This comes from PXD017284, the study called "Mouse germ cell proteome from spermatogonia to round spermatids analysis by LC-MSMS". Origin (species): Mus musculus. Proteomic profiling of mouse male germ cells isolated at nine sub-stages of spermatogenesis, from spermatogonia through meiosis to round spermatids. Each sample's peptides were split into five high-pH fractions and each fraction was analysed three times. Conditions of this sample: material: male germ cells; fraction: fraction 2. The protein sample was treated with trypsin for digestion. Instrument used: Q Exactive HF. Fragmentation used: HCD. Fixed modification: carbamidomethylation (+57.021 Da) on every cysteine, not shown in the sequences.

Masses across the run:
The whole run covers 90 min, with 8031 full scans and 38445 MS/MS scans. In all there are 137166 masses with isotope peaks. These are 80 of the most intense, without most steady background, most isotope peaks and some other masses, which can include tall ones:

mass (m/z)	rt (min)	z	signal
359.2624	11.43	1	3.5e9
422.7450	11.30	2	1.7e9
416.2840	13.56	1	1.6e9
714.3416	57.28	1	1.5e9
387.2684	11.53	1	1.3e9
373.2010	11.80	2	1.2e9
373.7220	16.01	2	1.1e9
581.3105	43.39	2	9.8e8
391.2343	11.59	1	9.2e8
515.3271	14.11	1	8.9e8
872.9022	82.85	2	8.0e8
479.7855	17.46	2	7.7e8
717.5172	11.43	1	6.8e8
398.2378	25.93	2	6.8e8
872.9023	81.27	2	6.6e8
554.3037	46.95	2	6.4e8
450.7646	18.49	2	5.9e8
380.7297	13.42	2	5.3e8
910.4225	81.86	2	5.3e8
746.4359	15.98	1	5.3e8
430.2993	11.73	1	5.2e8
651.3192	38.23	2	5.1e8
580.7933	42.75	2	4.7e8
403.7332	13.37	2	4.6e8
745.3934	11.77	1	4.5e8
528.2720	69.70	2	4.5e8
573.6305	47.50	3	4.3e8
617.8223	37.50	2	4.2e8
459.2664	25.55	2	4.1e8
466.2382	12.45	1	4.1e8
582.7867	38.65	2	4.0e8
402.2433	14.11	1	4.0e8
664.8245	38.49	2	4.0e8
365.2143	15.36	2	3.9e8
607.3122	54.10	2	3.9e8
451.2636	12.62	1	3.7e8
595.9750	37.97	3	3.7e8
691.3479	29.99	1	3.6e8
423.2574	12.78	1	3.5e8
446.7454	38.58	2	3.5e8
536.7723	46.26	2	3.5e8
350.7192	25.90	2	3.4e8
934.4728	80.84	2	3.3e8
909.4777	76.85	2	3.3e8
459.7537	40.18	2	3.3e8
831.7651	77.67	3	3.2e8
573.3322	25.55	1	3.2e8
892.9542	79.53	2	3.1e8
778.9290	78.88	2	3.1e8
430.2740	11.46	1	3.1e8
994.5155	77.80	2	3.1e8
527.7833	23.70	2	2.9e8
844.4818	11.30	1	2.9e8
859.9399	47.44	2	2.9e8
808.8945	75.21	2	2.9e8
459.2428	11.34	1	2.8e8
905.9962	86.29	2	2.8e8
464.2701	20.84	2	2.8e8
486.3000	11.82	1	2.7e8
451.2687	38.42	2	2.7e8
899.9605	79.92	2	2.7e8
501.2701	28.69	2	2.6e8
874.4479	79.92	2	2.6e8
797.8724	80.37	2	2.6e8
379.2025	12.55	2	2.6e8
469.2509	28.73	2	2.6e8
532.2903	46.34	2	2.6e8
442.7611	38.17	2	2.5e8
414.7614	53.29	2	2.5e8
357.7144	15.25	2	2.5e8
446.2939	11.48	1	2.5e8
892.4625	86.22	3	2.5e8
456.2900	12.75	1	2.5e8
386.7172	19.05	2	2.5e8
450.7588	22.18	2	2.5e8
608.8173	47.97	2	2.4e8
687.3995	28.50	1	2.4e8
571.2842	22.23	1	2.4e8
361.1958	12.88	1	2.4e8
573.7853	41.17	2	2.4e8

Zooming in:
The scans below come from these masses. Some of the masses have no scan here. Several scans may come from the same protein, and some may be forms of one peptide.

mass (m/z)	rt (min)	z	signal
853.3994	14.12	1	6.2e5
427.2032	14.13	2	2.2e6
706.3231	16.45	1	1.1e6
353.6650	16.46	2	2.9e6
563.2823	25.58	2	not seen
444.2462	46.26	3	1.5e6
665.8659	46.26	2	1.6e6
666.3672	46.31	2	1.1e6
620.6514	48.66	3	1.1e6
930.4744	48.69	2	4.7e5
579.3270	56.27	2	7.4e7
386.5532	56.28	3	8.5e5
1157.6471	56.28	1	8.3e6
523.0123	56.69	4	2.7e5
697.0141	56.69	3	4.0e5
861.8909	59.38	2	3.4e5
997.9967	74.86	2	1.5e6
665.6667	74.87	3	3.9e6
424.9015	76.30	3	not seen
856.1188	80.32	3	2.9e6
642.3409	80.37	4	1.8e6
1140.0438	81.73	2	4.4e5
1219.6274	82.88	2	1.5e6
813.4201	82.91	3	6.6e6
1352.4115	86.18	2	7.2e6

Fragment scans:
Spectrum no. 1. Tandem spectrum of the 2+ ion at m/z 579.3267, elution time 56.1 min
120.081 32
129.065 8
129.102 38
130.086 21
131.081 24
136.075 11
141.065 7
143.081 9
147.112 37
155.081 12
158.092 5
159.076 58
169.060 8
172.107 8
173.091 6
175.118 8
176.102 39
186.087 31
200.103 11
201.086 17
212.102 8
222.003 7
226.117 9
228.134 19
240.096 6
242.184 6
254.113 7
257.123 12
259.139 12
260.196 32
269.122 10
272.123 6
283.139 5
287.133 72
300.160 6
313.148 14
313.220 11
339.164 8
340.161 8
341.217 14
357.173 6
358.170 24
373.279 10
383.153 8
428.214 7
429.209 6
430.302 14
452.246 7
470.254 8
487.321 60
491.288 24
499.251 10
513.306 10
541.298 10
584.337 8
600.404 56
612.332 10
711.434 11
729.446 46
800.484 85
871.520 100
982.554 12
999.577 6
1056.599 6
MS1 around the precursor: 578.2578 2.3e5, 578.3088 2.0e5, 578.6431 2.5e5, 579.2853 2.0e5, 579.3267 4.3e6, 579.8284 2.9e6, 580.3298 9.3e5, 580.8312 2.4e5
Fragment annotation: 147.112 = y1, 260.196 = y2, 373.279 = y3, 430.302 = y4, 487.321 = y5, 600.404 = y6, 729.446 = y7, 800.484 = y8, 871.520 = y9, 999.577 = y10, 1056.599 = y11, 159.076 = b2, 287.133 = b3, 358.170 = b4, 429.209 = b5, 129.102 = y1-18, 130.086 = y1-17, 242.184 = y2-18, 711.434 = y7-18, 982.554 = y10-17, 491.288 = y10-18(2+), 141.065 = b2-18, 269.122 = b3-18, 340.161 = b4-18, 131.081 = a2, 259.139 = a3, 143.081 = internal AA, 158.092 = internal GQ-28, 172.107 = internal QA-28, 173.091 = internal AE-28, 186.087 = internal GQ, 200.103 = internal QA, 201.086 = internal AE, 228.134 = internal LGG, 254.113 = internal AAE-18, 257.123 = internal GQA, 272.123 = internal AAE, 341.217 = internal LGGL, 357.173 = internal ELGG
Match: TGQAAELGGLLK (99%)
Protein: 26S proteasome non-ATPase regulatory subunit 11 (Psmd11, Q8BG32)

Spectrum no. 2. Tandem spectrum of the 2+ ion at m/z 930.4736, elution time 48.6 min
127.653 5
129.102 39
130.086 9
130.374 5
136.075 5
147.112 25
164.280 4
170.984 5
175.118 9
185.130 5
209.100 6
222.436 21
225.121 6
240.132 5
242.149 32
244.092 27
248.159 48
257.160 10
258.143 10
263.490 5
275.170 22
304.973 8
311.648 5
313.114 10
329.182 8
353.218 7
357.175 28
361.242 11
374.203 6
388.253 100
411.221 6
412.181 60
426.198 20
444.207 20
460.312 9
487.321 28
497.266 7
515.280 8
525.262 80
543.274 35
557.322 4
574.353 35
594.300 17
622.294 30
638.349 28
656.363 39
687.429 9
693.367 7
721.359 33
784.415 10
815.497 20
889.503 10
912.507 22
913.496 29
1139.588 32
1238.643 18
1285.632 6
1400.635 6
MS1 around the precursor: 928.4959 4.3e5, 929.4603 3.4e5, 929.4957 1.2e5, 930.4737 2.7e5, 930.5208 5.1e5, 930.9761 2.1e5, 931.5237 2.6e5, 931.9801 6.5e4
Fragment annotation: 147.112 = y1, 248.159 = y2, 361.242 = y3, 460.312 = y4, 1139.588 = y11, 242.149 = b2, 357.175 = b3, 622.294 = b5, 721.359 = b6, 1400.635 = b13, 129.102 = y1-18, 130.086 = y1-17, 557.322 = y5-18, 225.121 = b2-17, 329.182 = a3, 594.300 = a5, 693.367 = a6, 240.132 = internal GVT-18, 258.143 = internal GVT, 136.075 = Imm-Y
Match: LQDQHVSYGGVTDVITK (99%)
Protein: Solute carrier family 25 member 32 (Slc25a32, Q8BMG8)

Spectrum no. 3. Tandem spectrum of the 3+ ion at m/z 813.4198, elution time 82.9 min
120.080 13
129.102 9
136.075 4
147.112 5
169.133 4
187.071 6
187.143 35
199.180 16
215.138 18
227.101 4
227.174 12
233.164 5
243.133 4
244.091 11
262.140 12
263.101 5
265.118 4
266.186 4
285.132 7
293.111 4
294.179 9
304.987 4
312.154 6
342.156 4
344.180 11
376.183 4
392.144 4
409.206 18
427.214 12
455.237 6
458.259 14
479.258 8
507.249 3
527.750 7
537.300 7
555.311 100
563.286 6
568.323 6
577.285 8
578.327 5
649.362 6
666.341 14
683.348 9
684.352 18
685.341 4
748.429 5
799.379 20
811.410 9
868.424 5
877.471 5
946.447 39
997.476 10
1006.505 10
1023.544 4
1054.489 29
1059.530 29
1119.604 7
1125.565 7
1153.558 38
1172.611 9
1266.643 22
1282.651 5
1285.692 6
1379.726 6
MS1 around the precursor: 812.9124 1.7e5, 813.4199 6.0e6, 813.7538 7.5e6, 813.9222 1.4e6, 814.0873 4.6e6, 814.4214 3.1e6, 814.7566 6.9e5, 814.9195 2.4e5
Fragment annotation: 147.112 = y1, 262.140 = y2, 458.259 = y4, 555.311 = y5, 684.352 = y6, 799.379 = y7, 946.447 = y8, 1059.530 = y9, 1172.611 = y10, 1285.692 = y11, 285.132 = b2, 342.156 = b3, 455.237 = b4, 568.323 = b5, 683.348 = b6, 811.410 = b7, 868.424 = b8, 997.476 = b9, 1054.489 = b10, 527.750 = b10(2+), 1153.558 = b11, 577.285 = b11(2+), 1266.643 = b12, 1379.726 = b13, 129.102 = y1-18, 344.180 = y3-17, 537.300 = y5-18, 666.341 = y6-18, 1125.565 = a11, 187.071 = internal GE, 199.180 = internal IL-28, 227.101 = internal EP, 227.174 = internal IL, 244.091 = internal DQ, 263.101 = internal FD, 294.179 = internal PPV, 312.154 = internal PVD, 376.183 = internal IFD, 392.144 = internal FDE, 409.206 = internal PPVD, 120.080 = Imm-F
Match: FHGILDQGEGVLIIFDEPPVDK (99%)
Protein: 26S proteasome non-ATPase regulatory subunit 11 (Psmd11, Q8BG32)

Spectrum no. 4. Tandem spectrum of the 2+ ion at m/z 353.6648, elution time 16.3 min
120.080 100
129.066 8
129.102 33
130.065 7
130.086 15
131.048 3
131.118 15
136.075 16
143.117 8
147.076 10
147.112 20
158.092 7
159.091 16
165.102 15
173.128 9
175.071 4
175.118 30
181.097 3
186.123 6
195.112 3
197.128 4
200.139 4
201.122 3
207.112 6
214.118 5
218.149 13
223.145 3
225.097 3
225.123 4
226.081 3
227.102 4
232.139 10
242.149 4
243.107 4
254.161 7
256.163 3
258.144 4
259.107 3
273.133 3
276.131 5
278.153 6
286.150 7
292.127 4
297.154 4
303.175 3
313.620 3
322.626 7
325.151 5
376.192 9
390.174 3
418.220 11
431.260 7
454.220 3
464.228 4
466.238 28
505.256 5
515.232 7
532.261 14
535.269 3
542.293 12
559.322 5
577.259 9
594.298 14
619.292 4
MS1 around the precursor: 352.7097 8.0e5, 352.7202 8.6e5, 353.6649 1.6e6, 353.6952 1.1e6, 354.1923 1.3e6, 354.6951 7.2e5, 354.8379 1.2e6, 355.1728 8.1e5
Fragment annotation: 175.118 = y1, 232.139 = y2, 376.192 = y4, 619.292 = y6, 158.092 = y1-17, 159.091 = Imm-W
Match: SGWSGGR (90%)
Protein: ATP-dependent RNA helicase DDX50 (Ddx50, Q99MJ9)

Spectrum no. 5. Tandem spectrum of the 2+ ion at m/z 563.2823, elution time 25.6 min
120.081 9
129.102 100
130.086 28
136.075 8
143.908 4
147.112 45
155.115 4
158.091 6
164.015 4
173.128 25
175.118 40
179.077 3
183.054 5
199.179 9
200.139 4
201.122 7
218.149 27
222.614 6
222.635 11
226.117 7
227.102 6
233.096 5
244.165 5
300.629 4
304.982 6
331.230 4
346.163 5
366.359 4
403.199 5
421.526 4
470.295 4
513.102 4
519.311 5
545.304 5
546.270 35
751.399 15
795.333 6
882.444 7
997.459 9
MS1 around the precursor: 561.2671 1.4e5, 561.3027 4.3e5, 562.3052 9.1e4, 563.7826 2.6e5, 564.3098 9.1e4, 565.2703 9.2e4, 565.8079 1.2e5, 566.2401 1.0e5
Fragment annotation: 147.112 = y1, 218.149 = y2, 331.230 = y3, 519.311 = y5, 751.399 = y7, 882.444 = y8, 997.459 = y9, 795.333 = b7, 129.102 = y1-18, 130.086 = y1-17, 200.139 = y2-18, 201.122 = y2-17, 226.117 = b2-18, 227.102 = b2-17
Match: KDMTMSTIAK (99%)
Protein: Tissue alpha-L-fucosidase (Fuca1, Q99LJ1)

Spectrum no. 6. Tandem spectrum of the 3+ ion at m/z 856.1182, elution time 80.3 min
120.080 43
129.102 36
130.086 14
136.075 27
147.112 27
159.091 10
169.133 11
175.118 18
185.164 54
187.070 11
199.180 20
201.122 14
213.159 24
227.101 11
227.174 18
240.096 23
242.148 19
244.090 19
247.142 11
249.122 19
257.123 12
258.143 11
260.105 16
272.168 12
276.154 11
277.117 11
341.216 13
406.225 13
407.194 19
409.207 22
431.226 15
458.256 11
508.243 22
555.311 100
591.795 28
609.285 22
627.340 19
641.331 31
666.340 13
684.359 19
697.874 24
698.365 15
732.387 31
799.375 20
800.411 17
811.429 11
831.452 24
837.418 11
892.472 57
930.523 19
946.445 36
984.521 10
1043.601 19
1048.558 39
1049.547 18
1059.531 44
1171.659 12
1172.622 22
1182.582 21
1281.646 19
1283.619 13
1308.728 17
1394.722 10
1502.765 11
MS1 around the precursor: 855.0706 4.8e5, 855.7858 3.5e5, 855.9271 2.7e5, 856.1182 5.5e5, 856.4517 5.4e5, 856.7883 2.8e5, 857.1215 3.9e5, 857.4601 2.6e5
Relative to scan 3, this peptide measures about 128.10 Da heavier. Shared peaks include scan 3's y1, y4, y5, y6, y7, y8, y9 and y10. Moved by the same mass, divided by the ion's charge: that scan's b10 to 1182.582 (b11 here), b10(2+) to 591.795 (b11(2+) here), b11 to 1281.646 (b12 here), b11(2+) to 641.331 (b12(2+) here), b12 to 1394.722 (b13 here).
Fragment annotation: 147.112 = y1, 458.256 = y4, 555.311 = y5, 684.359 = y6, 799.375 = y7, 946.445 = y8, 1059.531 = y9, 1172.622 = y10, 406.225 = b7(2+), 1182.582 = b11, 591.795 = b11(2+), 1281.646 = b12, 641.331 = b12(2+), 1394.722 = b13, 697.874 = b13(2+), 129.102 = y1-18, 130.086 = y1-17, 666.340 = y6-18, 244.090 = internal GEG, 409.207 = internal PPVD, 120.080 = Imm-F
Match: KFHGILDQGEGVLIIFDEPPVDK (99%)
Protein: 26S proteasome non-ATPase regulatory subunit 11 (Psmd11, Q8BG32)

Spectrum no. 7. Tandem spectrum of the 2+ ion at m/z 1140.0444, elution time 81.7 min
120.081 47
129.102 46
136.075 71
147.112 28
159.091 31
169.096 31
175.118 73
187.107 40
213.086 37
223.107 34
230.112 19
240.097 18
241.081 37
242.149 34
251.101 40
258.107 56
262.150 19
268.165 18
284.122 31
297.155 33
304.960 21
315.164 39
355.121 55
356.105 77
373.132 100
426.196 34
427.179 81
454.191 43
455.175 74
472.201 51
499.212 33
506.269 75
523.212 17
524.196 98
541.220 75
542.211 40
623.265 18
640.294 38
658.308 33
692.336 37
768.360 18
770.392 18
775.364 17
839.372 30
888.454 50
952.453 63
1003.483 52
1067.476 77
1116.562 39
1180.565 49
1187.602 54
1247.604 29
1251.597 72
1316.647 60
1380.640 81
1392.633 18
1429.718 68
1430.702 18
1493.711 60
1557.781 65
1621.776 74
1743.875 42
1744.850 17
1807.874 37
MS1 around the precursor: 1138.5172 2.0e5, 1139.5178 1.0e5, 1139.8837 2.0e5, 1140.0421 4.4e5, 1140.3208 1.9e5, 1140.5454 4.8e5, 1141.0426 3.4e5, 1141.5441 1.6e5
Fragment annotation: 175.118 = y1, 262.150 = y2, 506.269 = y4, 692.336 = y6, 839.372 = y7, 952.453 = y8, 1067.476 = y9, 1180.565 = y10, 1251.597 = y11, 1380.640 = y12, 1493.711 = y13, 1621.776 = y14, 1807.874 = y16, 258.107 = b2, 373.132 = b3, 472.201 = b4, 658.308 = b6, 888.454 = y8-64, 1003.483 = y9-64, 1116.562 = y10-64, 1187.602 = y11-64, 1316.647 = y12-64, 1429.718 = y13-64, 1557.781 = y14-64, 1743.875 = y16-64, 240.097 = b2-18, 241.081 = b2-17, 355.121 = b3-18, 356.105 = b3-17, 454.191 = b4-18, 455.175 = b4-17, 541.220 = b5-18, 542.211 = b5-17, 640.294 = b6-18, 230.112 = a2, 169.096 = internal VS-18, 187.107 = internal VS, 242.149 = internal QL, 297.155 = internal SVQ-18, 315.164 = internal SVQ
Match: QEDVSVQLEALDIM(ox)ADMLSR (99%)
Protein: Cullin-associated NEDD8-dissociated protein 1 (Cand1, Q6ZQ38)

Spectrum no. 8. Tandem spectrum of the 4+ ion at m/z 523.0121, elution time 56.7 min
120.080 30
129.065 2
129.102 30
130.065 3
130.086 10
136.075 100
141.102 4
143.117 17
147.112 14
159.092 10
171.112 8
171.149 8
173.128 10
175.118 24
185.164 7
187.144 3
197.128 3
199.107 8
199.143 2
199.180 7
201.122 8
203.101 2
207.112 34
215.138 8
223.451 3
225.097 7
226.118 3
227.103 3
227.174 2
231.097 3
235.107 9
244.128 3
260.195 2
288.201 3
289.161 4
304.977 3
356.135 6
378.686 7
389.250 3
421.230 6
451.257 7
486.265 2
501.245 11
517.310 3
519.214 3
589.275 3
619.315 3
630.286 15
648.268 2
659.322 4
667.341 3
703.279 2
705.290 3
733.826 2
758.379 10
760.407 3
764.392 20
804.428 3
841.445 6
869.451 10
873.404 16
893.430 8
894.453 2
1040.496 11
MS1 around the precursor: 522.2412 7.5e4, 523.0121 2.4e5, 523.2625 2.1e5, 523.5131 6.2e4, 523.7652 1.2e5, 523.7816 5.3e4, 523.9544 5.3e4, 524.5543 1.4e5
Fragment annotation: 175.118 = y1, 501.245 = y3, 630.286 = y4, 758.379 = y5, 873.404 = y6, 235.107 = b2, 207.112 = a2, 199.107 = internal PE-28, 199.180 = internal LI-28, 227.103 = internal PE, 227.174 = internal LI, 244.128 = internal DK, 120.080 = Imm-F, 136.075 = Imm-Y
Match: YAPEFREPLIDKEYYR (90%)
Protein: Small ribosomal subunit protein uS7m (Mrps7, Q80X85)

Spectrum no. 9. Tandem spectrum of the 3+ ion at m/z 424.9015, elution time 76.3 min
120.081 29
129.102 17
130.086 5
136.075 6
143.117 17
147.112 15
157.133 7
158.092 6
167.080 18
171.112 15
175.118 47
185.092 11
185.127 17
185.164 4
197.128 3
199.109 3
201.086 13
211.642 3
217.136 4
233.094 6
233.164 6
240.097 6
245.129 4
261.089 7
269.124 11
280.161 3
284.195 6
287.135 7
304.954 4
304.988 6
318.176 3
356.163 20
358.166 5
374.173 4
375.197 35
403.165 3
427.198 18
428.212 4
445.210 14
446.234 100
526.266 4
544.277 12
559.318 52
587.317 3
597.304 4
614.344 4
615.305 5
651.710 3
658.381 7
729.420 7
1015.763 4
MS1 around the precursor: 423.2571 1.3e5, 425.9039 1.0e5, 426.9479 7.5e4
Fragment annotation: 175.118 = y1, 375.197 = y3, 446.234 = y4, 559.318 = y5, 280.161 = y5(2+), 658.381 = y6, 729.420 = y7, 261.089 = b2, 374.173 = b3, 445.210 = b4, 544.277 = b5, 158.092 = y1-17, 287.135 = y2-17, 358.166 = y3-17, 356.163 = b3-18, 427.198 = b4-18, 526.266 = b5-18, 597.304 = b6-18, 233.094 = a2, 143.117 = internal AV-28, 157.133 = internal LA-28, 171.112 = internal AV, 185.127 = internal LA, 201.086 = internal AE, 217.136 = internal ML-28, 245.129 = internal ML, 284.195 = internal LAV
Match: EMLAVAVLAAER (99%)
Protein: Golgi-resident adenosine 3',5'-bisphosphate 3'-phosphatase (Bpnt2, Q80V26)

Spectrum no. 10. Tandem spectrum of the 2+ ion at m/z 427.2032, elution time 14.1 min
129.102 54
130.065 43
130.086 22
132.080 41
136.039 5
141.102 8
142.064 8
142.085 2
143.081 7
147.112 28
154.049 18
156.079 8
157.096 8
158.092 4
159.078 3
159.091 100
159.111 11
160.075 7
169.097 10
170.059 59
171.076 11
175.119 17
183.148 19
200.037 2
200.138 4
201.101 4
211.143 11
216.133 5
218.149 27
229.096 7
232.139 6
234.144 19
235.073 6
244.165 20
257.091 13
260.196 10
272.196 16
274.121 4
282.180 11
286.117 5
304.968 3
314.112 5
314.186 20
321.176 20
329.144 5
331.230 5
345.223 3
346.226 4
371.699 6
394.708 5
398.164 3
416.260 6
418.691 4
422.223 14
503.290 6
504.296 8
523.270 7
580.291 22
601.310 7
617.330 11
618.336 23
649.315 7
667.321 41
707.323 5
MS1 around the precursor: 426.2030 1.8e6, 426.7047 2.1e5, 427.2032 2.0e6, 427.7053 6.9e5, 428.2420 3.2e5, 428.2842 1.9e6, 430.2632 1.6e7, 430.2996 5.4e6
Fragment annotation: 147.112 = y1, 234.144 = y2, 321.176 = y3, 422.223 = y4, 523.270 = y5, 580.291 = y6, 667.321 = y7, 274.121 = b2, 129.102 = y1-18, 130.086 = y1-17, 216.133 = y2-18, 649.315 = y7-18, 418.691 = precursor-17(2+), 159.091 = Imm-W
Match: WSGTTSSK (99%)
Protein: Double-strand break repair protein MRE11 (Mre11, Q61216)
Probably co-isolated: SM(ox)NSALGR/2 at m/z 426.20, with 175.119 = y1, 232.139 = y2, 235.073 = b2, 345.223 = y3, 416.260 = y4, 503.290 = y5, 617.330 = y6

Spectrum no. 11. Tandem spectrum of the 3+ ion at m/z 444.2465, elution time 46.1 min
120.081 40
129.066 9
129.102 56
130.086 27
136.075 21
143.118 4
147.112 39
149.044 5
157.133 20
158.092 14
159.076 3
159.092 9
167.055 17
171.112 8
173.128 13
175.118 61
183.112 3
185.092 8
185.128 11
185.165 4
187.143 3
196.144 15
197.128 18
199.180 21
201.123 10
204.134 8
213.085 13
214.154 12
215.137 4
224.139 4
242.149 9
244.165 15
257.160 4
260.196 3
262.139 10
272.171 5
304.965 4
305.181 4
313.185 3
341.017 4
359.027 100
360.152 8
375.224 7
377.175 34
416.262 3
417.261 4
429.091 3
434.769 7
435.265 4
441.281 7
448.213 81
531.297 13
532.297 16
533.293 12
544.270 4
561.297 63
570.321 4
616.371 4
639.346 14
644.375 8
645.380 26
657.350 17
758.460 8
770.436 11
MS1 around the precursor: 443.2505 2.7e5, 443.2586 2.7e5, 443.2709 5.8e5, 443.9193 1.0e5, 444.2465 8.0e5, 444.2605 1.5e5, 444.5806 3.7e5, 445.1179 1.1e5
Fragment annotation: 175.118 = y1, 377.175 = y3, 448.213 = y4, 561.297 = y5, 257.160 = b2, 441.281 = b4, 570.321 = b5, 657.350 = b6, 770.436 = b7, 158.092 = y1-17, 360.152 = y3-17, 544.270 = y5-17, 120.081 = b2-18(2+), 639.346 = b6-18, 313.185 = internal QAL
Match: KQALESILASDR (99%)
Protein: Rab3 GTPase-activating protein non-catalytic subunit (Rab3gap2, Q8BMG7)

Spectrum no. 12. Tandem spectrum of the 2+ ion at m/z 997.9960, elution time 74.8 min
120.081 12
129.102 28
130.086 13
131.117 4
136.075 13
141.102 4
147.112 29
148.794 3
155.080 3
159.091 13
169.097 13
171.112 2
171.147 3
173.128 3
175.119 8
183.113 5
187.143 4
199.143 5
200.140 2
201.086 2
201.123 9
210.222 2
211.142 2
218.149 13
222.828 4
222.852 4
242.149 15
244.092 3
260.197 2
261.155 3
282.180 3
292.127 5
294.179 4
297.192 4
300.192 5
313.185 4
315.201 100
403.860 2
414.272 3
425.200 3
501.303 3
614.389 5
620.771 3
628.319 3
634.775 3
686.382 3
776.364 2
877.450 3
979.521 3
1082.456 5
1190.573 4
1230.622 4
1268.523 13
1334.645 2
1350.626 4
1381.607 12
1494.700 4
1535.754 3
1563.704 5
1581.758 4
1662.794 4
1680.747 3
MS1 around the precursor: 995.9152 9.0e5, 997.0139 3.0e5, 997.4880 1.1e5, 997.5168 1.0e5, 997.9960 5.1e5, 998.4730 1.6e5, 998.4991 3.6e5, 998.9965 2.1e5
Fragment annotation: 147.112 = y1, 218.149 = y2, 315.201 = y3, 414.272 = y4, 501.303 = y5, 614.389 = y6, 1230.622 = y11, 242.149 = b2, 313.185 = b3, 628.319 = b5, 1082.456 = b9, 1268.523 = b10, 634.775 = b10(2+), 1381.607 = b11, 1494.700 = b12, 1581.758 = b13, 129.102 = y1-18, 130.086 = y1-17, 200.140 = y2-18, 201.123 = y2-17, 297.192 = y3-18, 1535.754 = y13-18, 425.200 = b4-17, 1563.704 = b13-18, 1662.794 = b14-18, 141.102 = internal PA-28, 169.097 = internal PA, 201.086 = internal AE, 282.180 = internal LSV-18, 300.192 = internal LSV, 159.091 = Imm-W
Match: LQAEWHDSDWILSVPAK (99%)
Protein: ATP-dependent RNA helicase DDX50 (Ddx50, Q99MJ9)

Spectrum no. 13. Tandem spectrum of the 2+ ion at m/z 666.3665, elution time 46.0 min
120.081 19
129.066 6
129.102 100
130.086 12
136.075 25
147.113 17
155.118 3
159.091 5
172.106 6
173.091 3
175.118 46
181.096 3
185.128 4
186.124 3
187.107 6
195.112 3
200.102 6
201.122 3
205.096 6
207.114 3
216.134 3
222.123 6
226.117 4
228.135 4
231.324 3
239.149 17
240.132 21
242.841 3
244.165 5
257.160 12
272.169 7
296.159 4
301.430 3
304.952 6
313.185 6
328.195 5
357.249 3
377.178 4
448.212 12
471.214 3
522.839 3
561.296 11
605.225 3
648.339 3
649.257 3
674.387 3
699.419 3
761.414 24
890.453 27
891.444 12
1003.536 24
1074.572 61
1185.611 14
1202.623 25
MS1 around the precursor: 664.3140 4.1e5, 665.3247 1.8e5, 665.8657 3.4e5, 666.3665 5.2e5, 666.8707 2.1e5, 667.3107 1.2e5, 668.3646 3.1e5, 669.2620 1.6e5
Fragment annotation: 175.118 = y1, 377.178 = y3, 448.212 = y4, 561.296 = y5, 674.387 = y6, 761.414 = y7, 890.453 = y8, 1003.536 = y9, 1074.572 = y10, 1202.623 = y11, 257.160 = b2, 328.195 = b3, 1185.611 = y11-17, 239.149 = b2-18, 240.132 = b2-17, 172.106 = internal QA-28, 185.128 = internal AL, 200.102 = internal QA, 201.122 = internal SI, 313.185 = internal QAL
Match: KQALESILASDR selected as M+1 (99%)
Protein: Rab3 GTPase-activating protein non-catalytic subunit (Rab3gap2, Q8BMG7)

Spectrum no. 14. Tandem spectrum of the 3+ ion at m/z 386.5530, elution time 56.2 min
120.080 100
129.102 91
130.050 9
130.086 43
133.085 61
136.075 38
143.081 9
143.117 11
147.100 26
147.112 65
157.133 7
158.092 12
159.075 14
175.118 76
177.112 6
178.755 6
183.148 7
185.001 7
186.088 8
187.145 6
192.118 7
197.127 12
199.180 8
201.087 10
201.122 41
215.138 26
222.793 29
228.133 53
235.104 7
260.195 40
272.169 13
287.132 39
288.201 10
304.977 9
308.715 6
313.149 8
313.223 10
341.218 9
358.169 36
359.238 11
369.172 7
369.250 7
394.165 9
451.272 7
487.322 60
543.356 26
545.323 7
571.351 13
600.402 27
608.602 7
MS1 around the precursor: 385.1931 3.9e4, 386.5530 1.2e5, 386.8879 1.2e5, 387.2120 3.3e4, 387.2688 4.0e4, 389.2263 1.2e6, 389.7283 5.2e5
Same neutral mass as scan 1, in a different charge state and at about the same time. Recurring here: that scan's b2, b3, b4, y1, y2, y5 and y6.
Fragment annotation: 147.112 = y1, 260.195 = y2, 187.145 = y3(2+), 487.322 = y5, 600.402 = y6, 159.075 = b2, 287.132 = b3, 358.169 = b4, 129.102 = y1-18, 130.086 = y1-17, 228.133 = internal LGG, 341.218 = internal LGGL
Match: TGQAAELGGLLK (99%)
Protein: 26S proteasome non-ATPase regulatory subunit 11 (Psmd11, Q8BG32)

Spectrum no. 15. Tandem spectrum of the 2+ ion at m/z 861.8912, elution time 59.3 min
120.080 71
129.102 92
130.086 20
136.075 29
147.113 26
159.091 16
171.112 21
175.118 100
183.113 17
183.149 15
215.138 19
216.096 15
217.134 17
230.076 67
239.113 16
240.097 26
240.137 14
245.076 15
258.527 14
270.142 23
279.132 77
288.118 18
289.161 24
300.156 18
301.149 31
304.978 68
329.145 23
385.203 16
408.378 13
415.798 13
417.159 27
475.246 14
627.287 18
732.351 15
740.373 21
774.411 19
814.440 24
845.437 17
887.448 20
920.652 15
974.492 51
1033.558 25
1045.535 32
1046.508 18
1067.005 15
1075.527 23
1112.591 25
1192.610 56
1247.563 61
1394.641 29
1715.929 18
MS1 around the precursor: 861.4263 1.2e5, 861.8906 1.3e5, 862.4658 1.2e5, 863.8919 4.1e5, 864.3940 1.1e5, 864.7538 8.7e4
Fragment annotation: 175.118 = y1, 289.161 = y3, 627.287 = y6, 740.373 = y7, 887.448 = y8, 1075.527 = y10, 1247.563 = y12, 1394.641 = y13, 230.076 = b3, 329.145 = b4, 301.149 = a4, 120.080 = Imm-F
Match: GGDVFGDTSFLSNHGGR (99%)
Protein: Cdc42 effector protein 1 (Cdc42ep1, Q91W92)

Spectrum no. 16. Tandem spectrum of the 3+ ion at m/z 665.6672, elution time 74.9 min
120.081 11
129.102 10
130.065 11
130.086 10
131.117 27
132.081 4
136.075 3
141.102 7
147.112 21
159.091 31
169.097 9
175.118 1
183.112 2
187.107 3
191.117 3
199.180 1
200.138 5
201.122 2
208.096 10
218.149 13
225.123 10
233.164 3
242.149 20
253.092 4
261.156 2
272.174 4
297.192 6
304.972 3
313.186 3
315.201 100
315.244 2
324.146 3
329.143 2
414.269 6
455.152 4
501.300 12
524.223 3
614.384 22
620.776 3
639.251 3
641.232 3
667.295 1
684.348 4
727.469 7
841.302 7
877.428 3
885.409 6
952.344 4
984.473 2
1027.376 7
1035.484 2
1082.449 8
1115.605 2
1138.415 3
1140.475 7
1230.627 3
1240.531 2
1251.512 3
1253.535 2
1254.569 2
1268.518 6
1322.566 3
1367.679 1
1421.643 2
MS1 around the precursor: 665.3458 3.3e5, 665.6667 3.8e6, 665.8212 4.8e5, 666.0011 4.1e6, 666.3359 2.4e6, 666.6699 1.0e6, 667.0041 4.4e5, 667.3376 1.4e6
The same neutral mass as scan 12, at another charge and at about the same time. The peaks in common include scan 12's b10, y1, y2, y3, y4, y5, y6 and y11.
Fragment annotation: 147.112 = y1, 218.149 = y2, 315.201 = y3, 414.269 = y4, 501.300 = y5, 614.384 = y6, 727.469 = y7, 1115.605 = y10, 1230.627 = y11, 1367.679 = y12, 684.348 = y12(2+), 877.428 = y15(2+), 242.149 = b2, 313.186 = b3, 1082.449 = b9, 1268.518 = b10, 129.102 = y1-18, 130.086 = y1-17, 200.138 = y2-18, 201.122 = y2-17, 297.192 = y3-18, 225.123 = b2-17, 1240.531 = a10, 141.102 = internal PA-28, 169.097 = internal PA, 187.107 = internal SV, 253.092 = internal HD, 324.146 = internal WH, 329.143 = internal QAE, 455.152 = internal HDSD, 524.223 = internal AEWH, 159.091 = Imm-W
Match: LQAEWHDSDWILSVPAK (99%)
Protein: ATP-dependent RNA helicase DDX50 (Ddx50, Q99MJ9)

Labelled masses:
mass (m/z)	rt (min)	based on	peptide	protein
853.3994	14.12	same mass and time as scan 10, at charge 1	WSGTTSSK	Mre11
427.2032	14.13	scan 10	WSGTTSSK	Mre11
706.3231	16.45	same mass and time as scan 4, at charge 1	SGWSGGR	Ddx50
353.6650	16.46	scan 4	SGWSGGR	Ddx50
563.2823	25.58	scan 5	KDMTMSTIAK	Fuca1
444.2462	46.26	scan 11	KQALESILASDR	Rab3gap2
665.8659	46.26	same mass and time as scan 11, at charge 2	KQALESILASDR	Rab3gap2
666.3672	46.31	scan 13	KQALESILASDR selected as M+1	Rab3gap2
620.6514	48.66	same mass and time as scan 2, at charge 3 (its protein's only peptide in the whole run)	LQDQHVSYGGVTDVITK	Slc25a32 (rests on one peptide)
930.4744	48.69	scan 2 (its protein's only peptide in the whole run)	LQDQHVSYGGVTDVITK	Slc25a32 (rests on one peptide)
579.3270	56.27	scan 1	TGQAAELGGLLK	Psmd11
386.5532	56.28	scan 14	TGQAAELGGLLK	Psmd11
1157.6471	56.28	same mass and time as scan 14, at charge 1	TGQAAELGGLLK	Psmd11
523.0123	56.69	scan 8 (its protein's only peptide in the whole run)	YAPEFREPLIDKEYYR	Mrps7 (rests on one peptide)
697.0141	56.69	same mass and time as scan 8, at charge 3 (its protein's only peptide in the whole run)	YAPEFREPLIDKEYYR	Mrps7 (rests on one peptide)
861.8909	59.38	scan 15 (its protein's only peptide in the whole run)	GGDVFGDTSFLSNHGGR	Cdc42ep1 (rests on one peptide)
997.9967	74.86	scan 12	LQAEWHDSDWILSVPAK	Ddx50
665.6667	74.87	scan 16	LQAEWHDSDWILSVPAK	Ddx50
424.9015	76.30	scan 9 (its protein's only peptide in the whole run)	EMLAVAVLAAER	Bpnt2 (rests on one peptide)
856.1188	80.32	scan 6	KFHGILDQGEGVLIIFDEPPVDK	Psmd11
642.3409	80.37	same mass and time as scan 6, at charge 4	KFHGILDQGEGVLIIFDEPPVDK	Psmd11
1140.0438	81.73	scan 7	QEDVSVQLEALDIM(ox)ADMLSR	Cand1
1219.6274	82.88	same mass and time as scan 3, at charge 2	FHGILDQGEGVLIIFDEPPVDK	Psmd11
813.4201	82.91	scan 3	FHGILDQGEGVLIIFDEPPVDK	Psmd11
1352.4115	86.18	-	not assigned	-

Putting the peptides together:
- Scans 1, 3, 6 and 14: 3 peptides of 26S proteasome non-ATPase regulatory subunit 11 (Psmd11, Q8BG32). These scans cover residues 60-71 and 373-395 of its 422 residues.
- Scans 4, 12 and 16: 2 peptides of ATP-dependent RNA helicase DDX50 (Ddx50, Q99MJ9). These scans cover residues 641-657 and 677-683 of its 734 residues.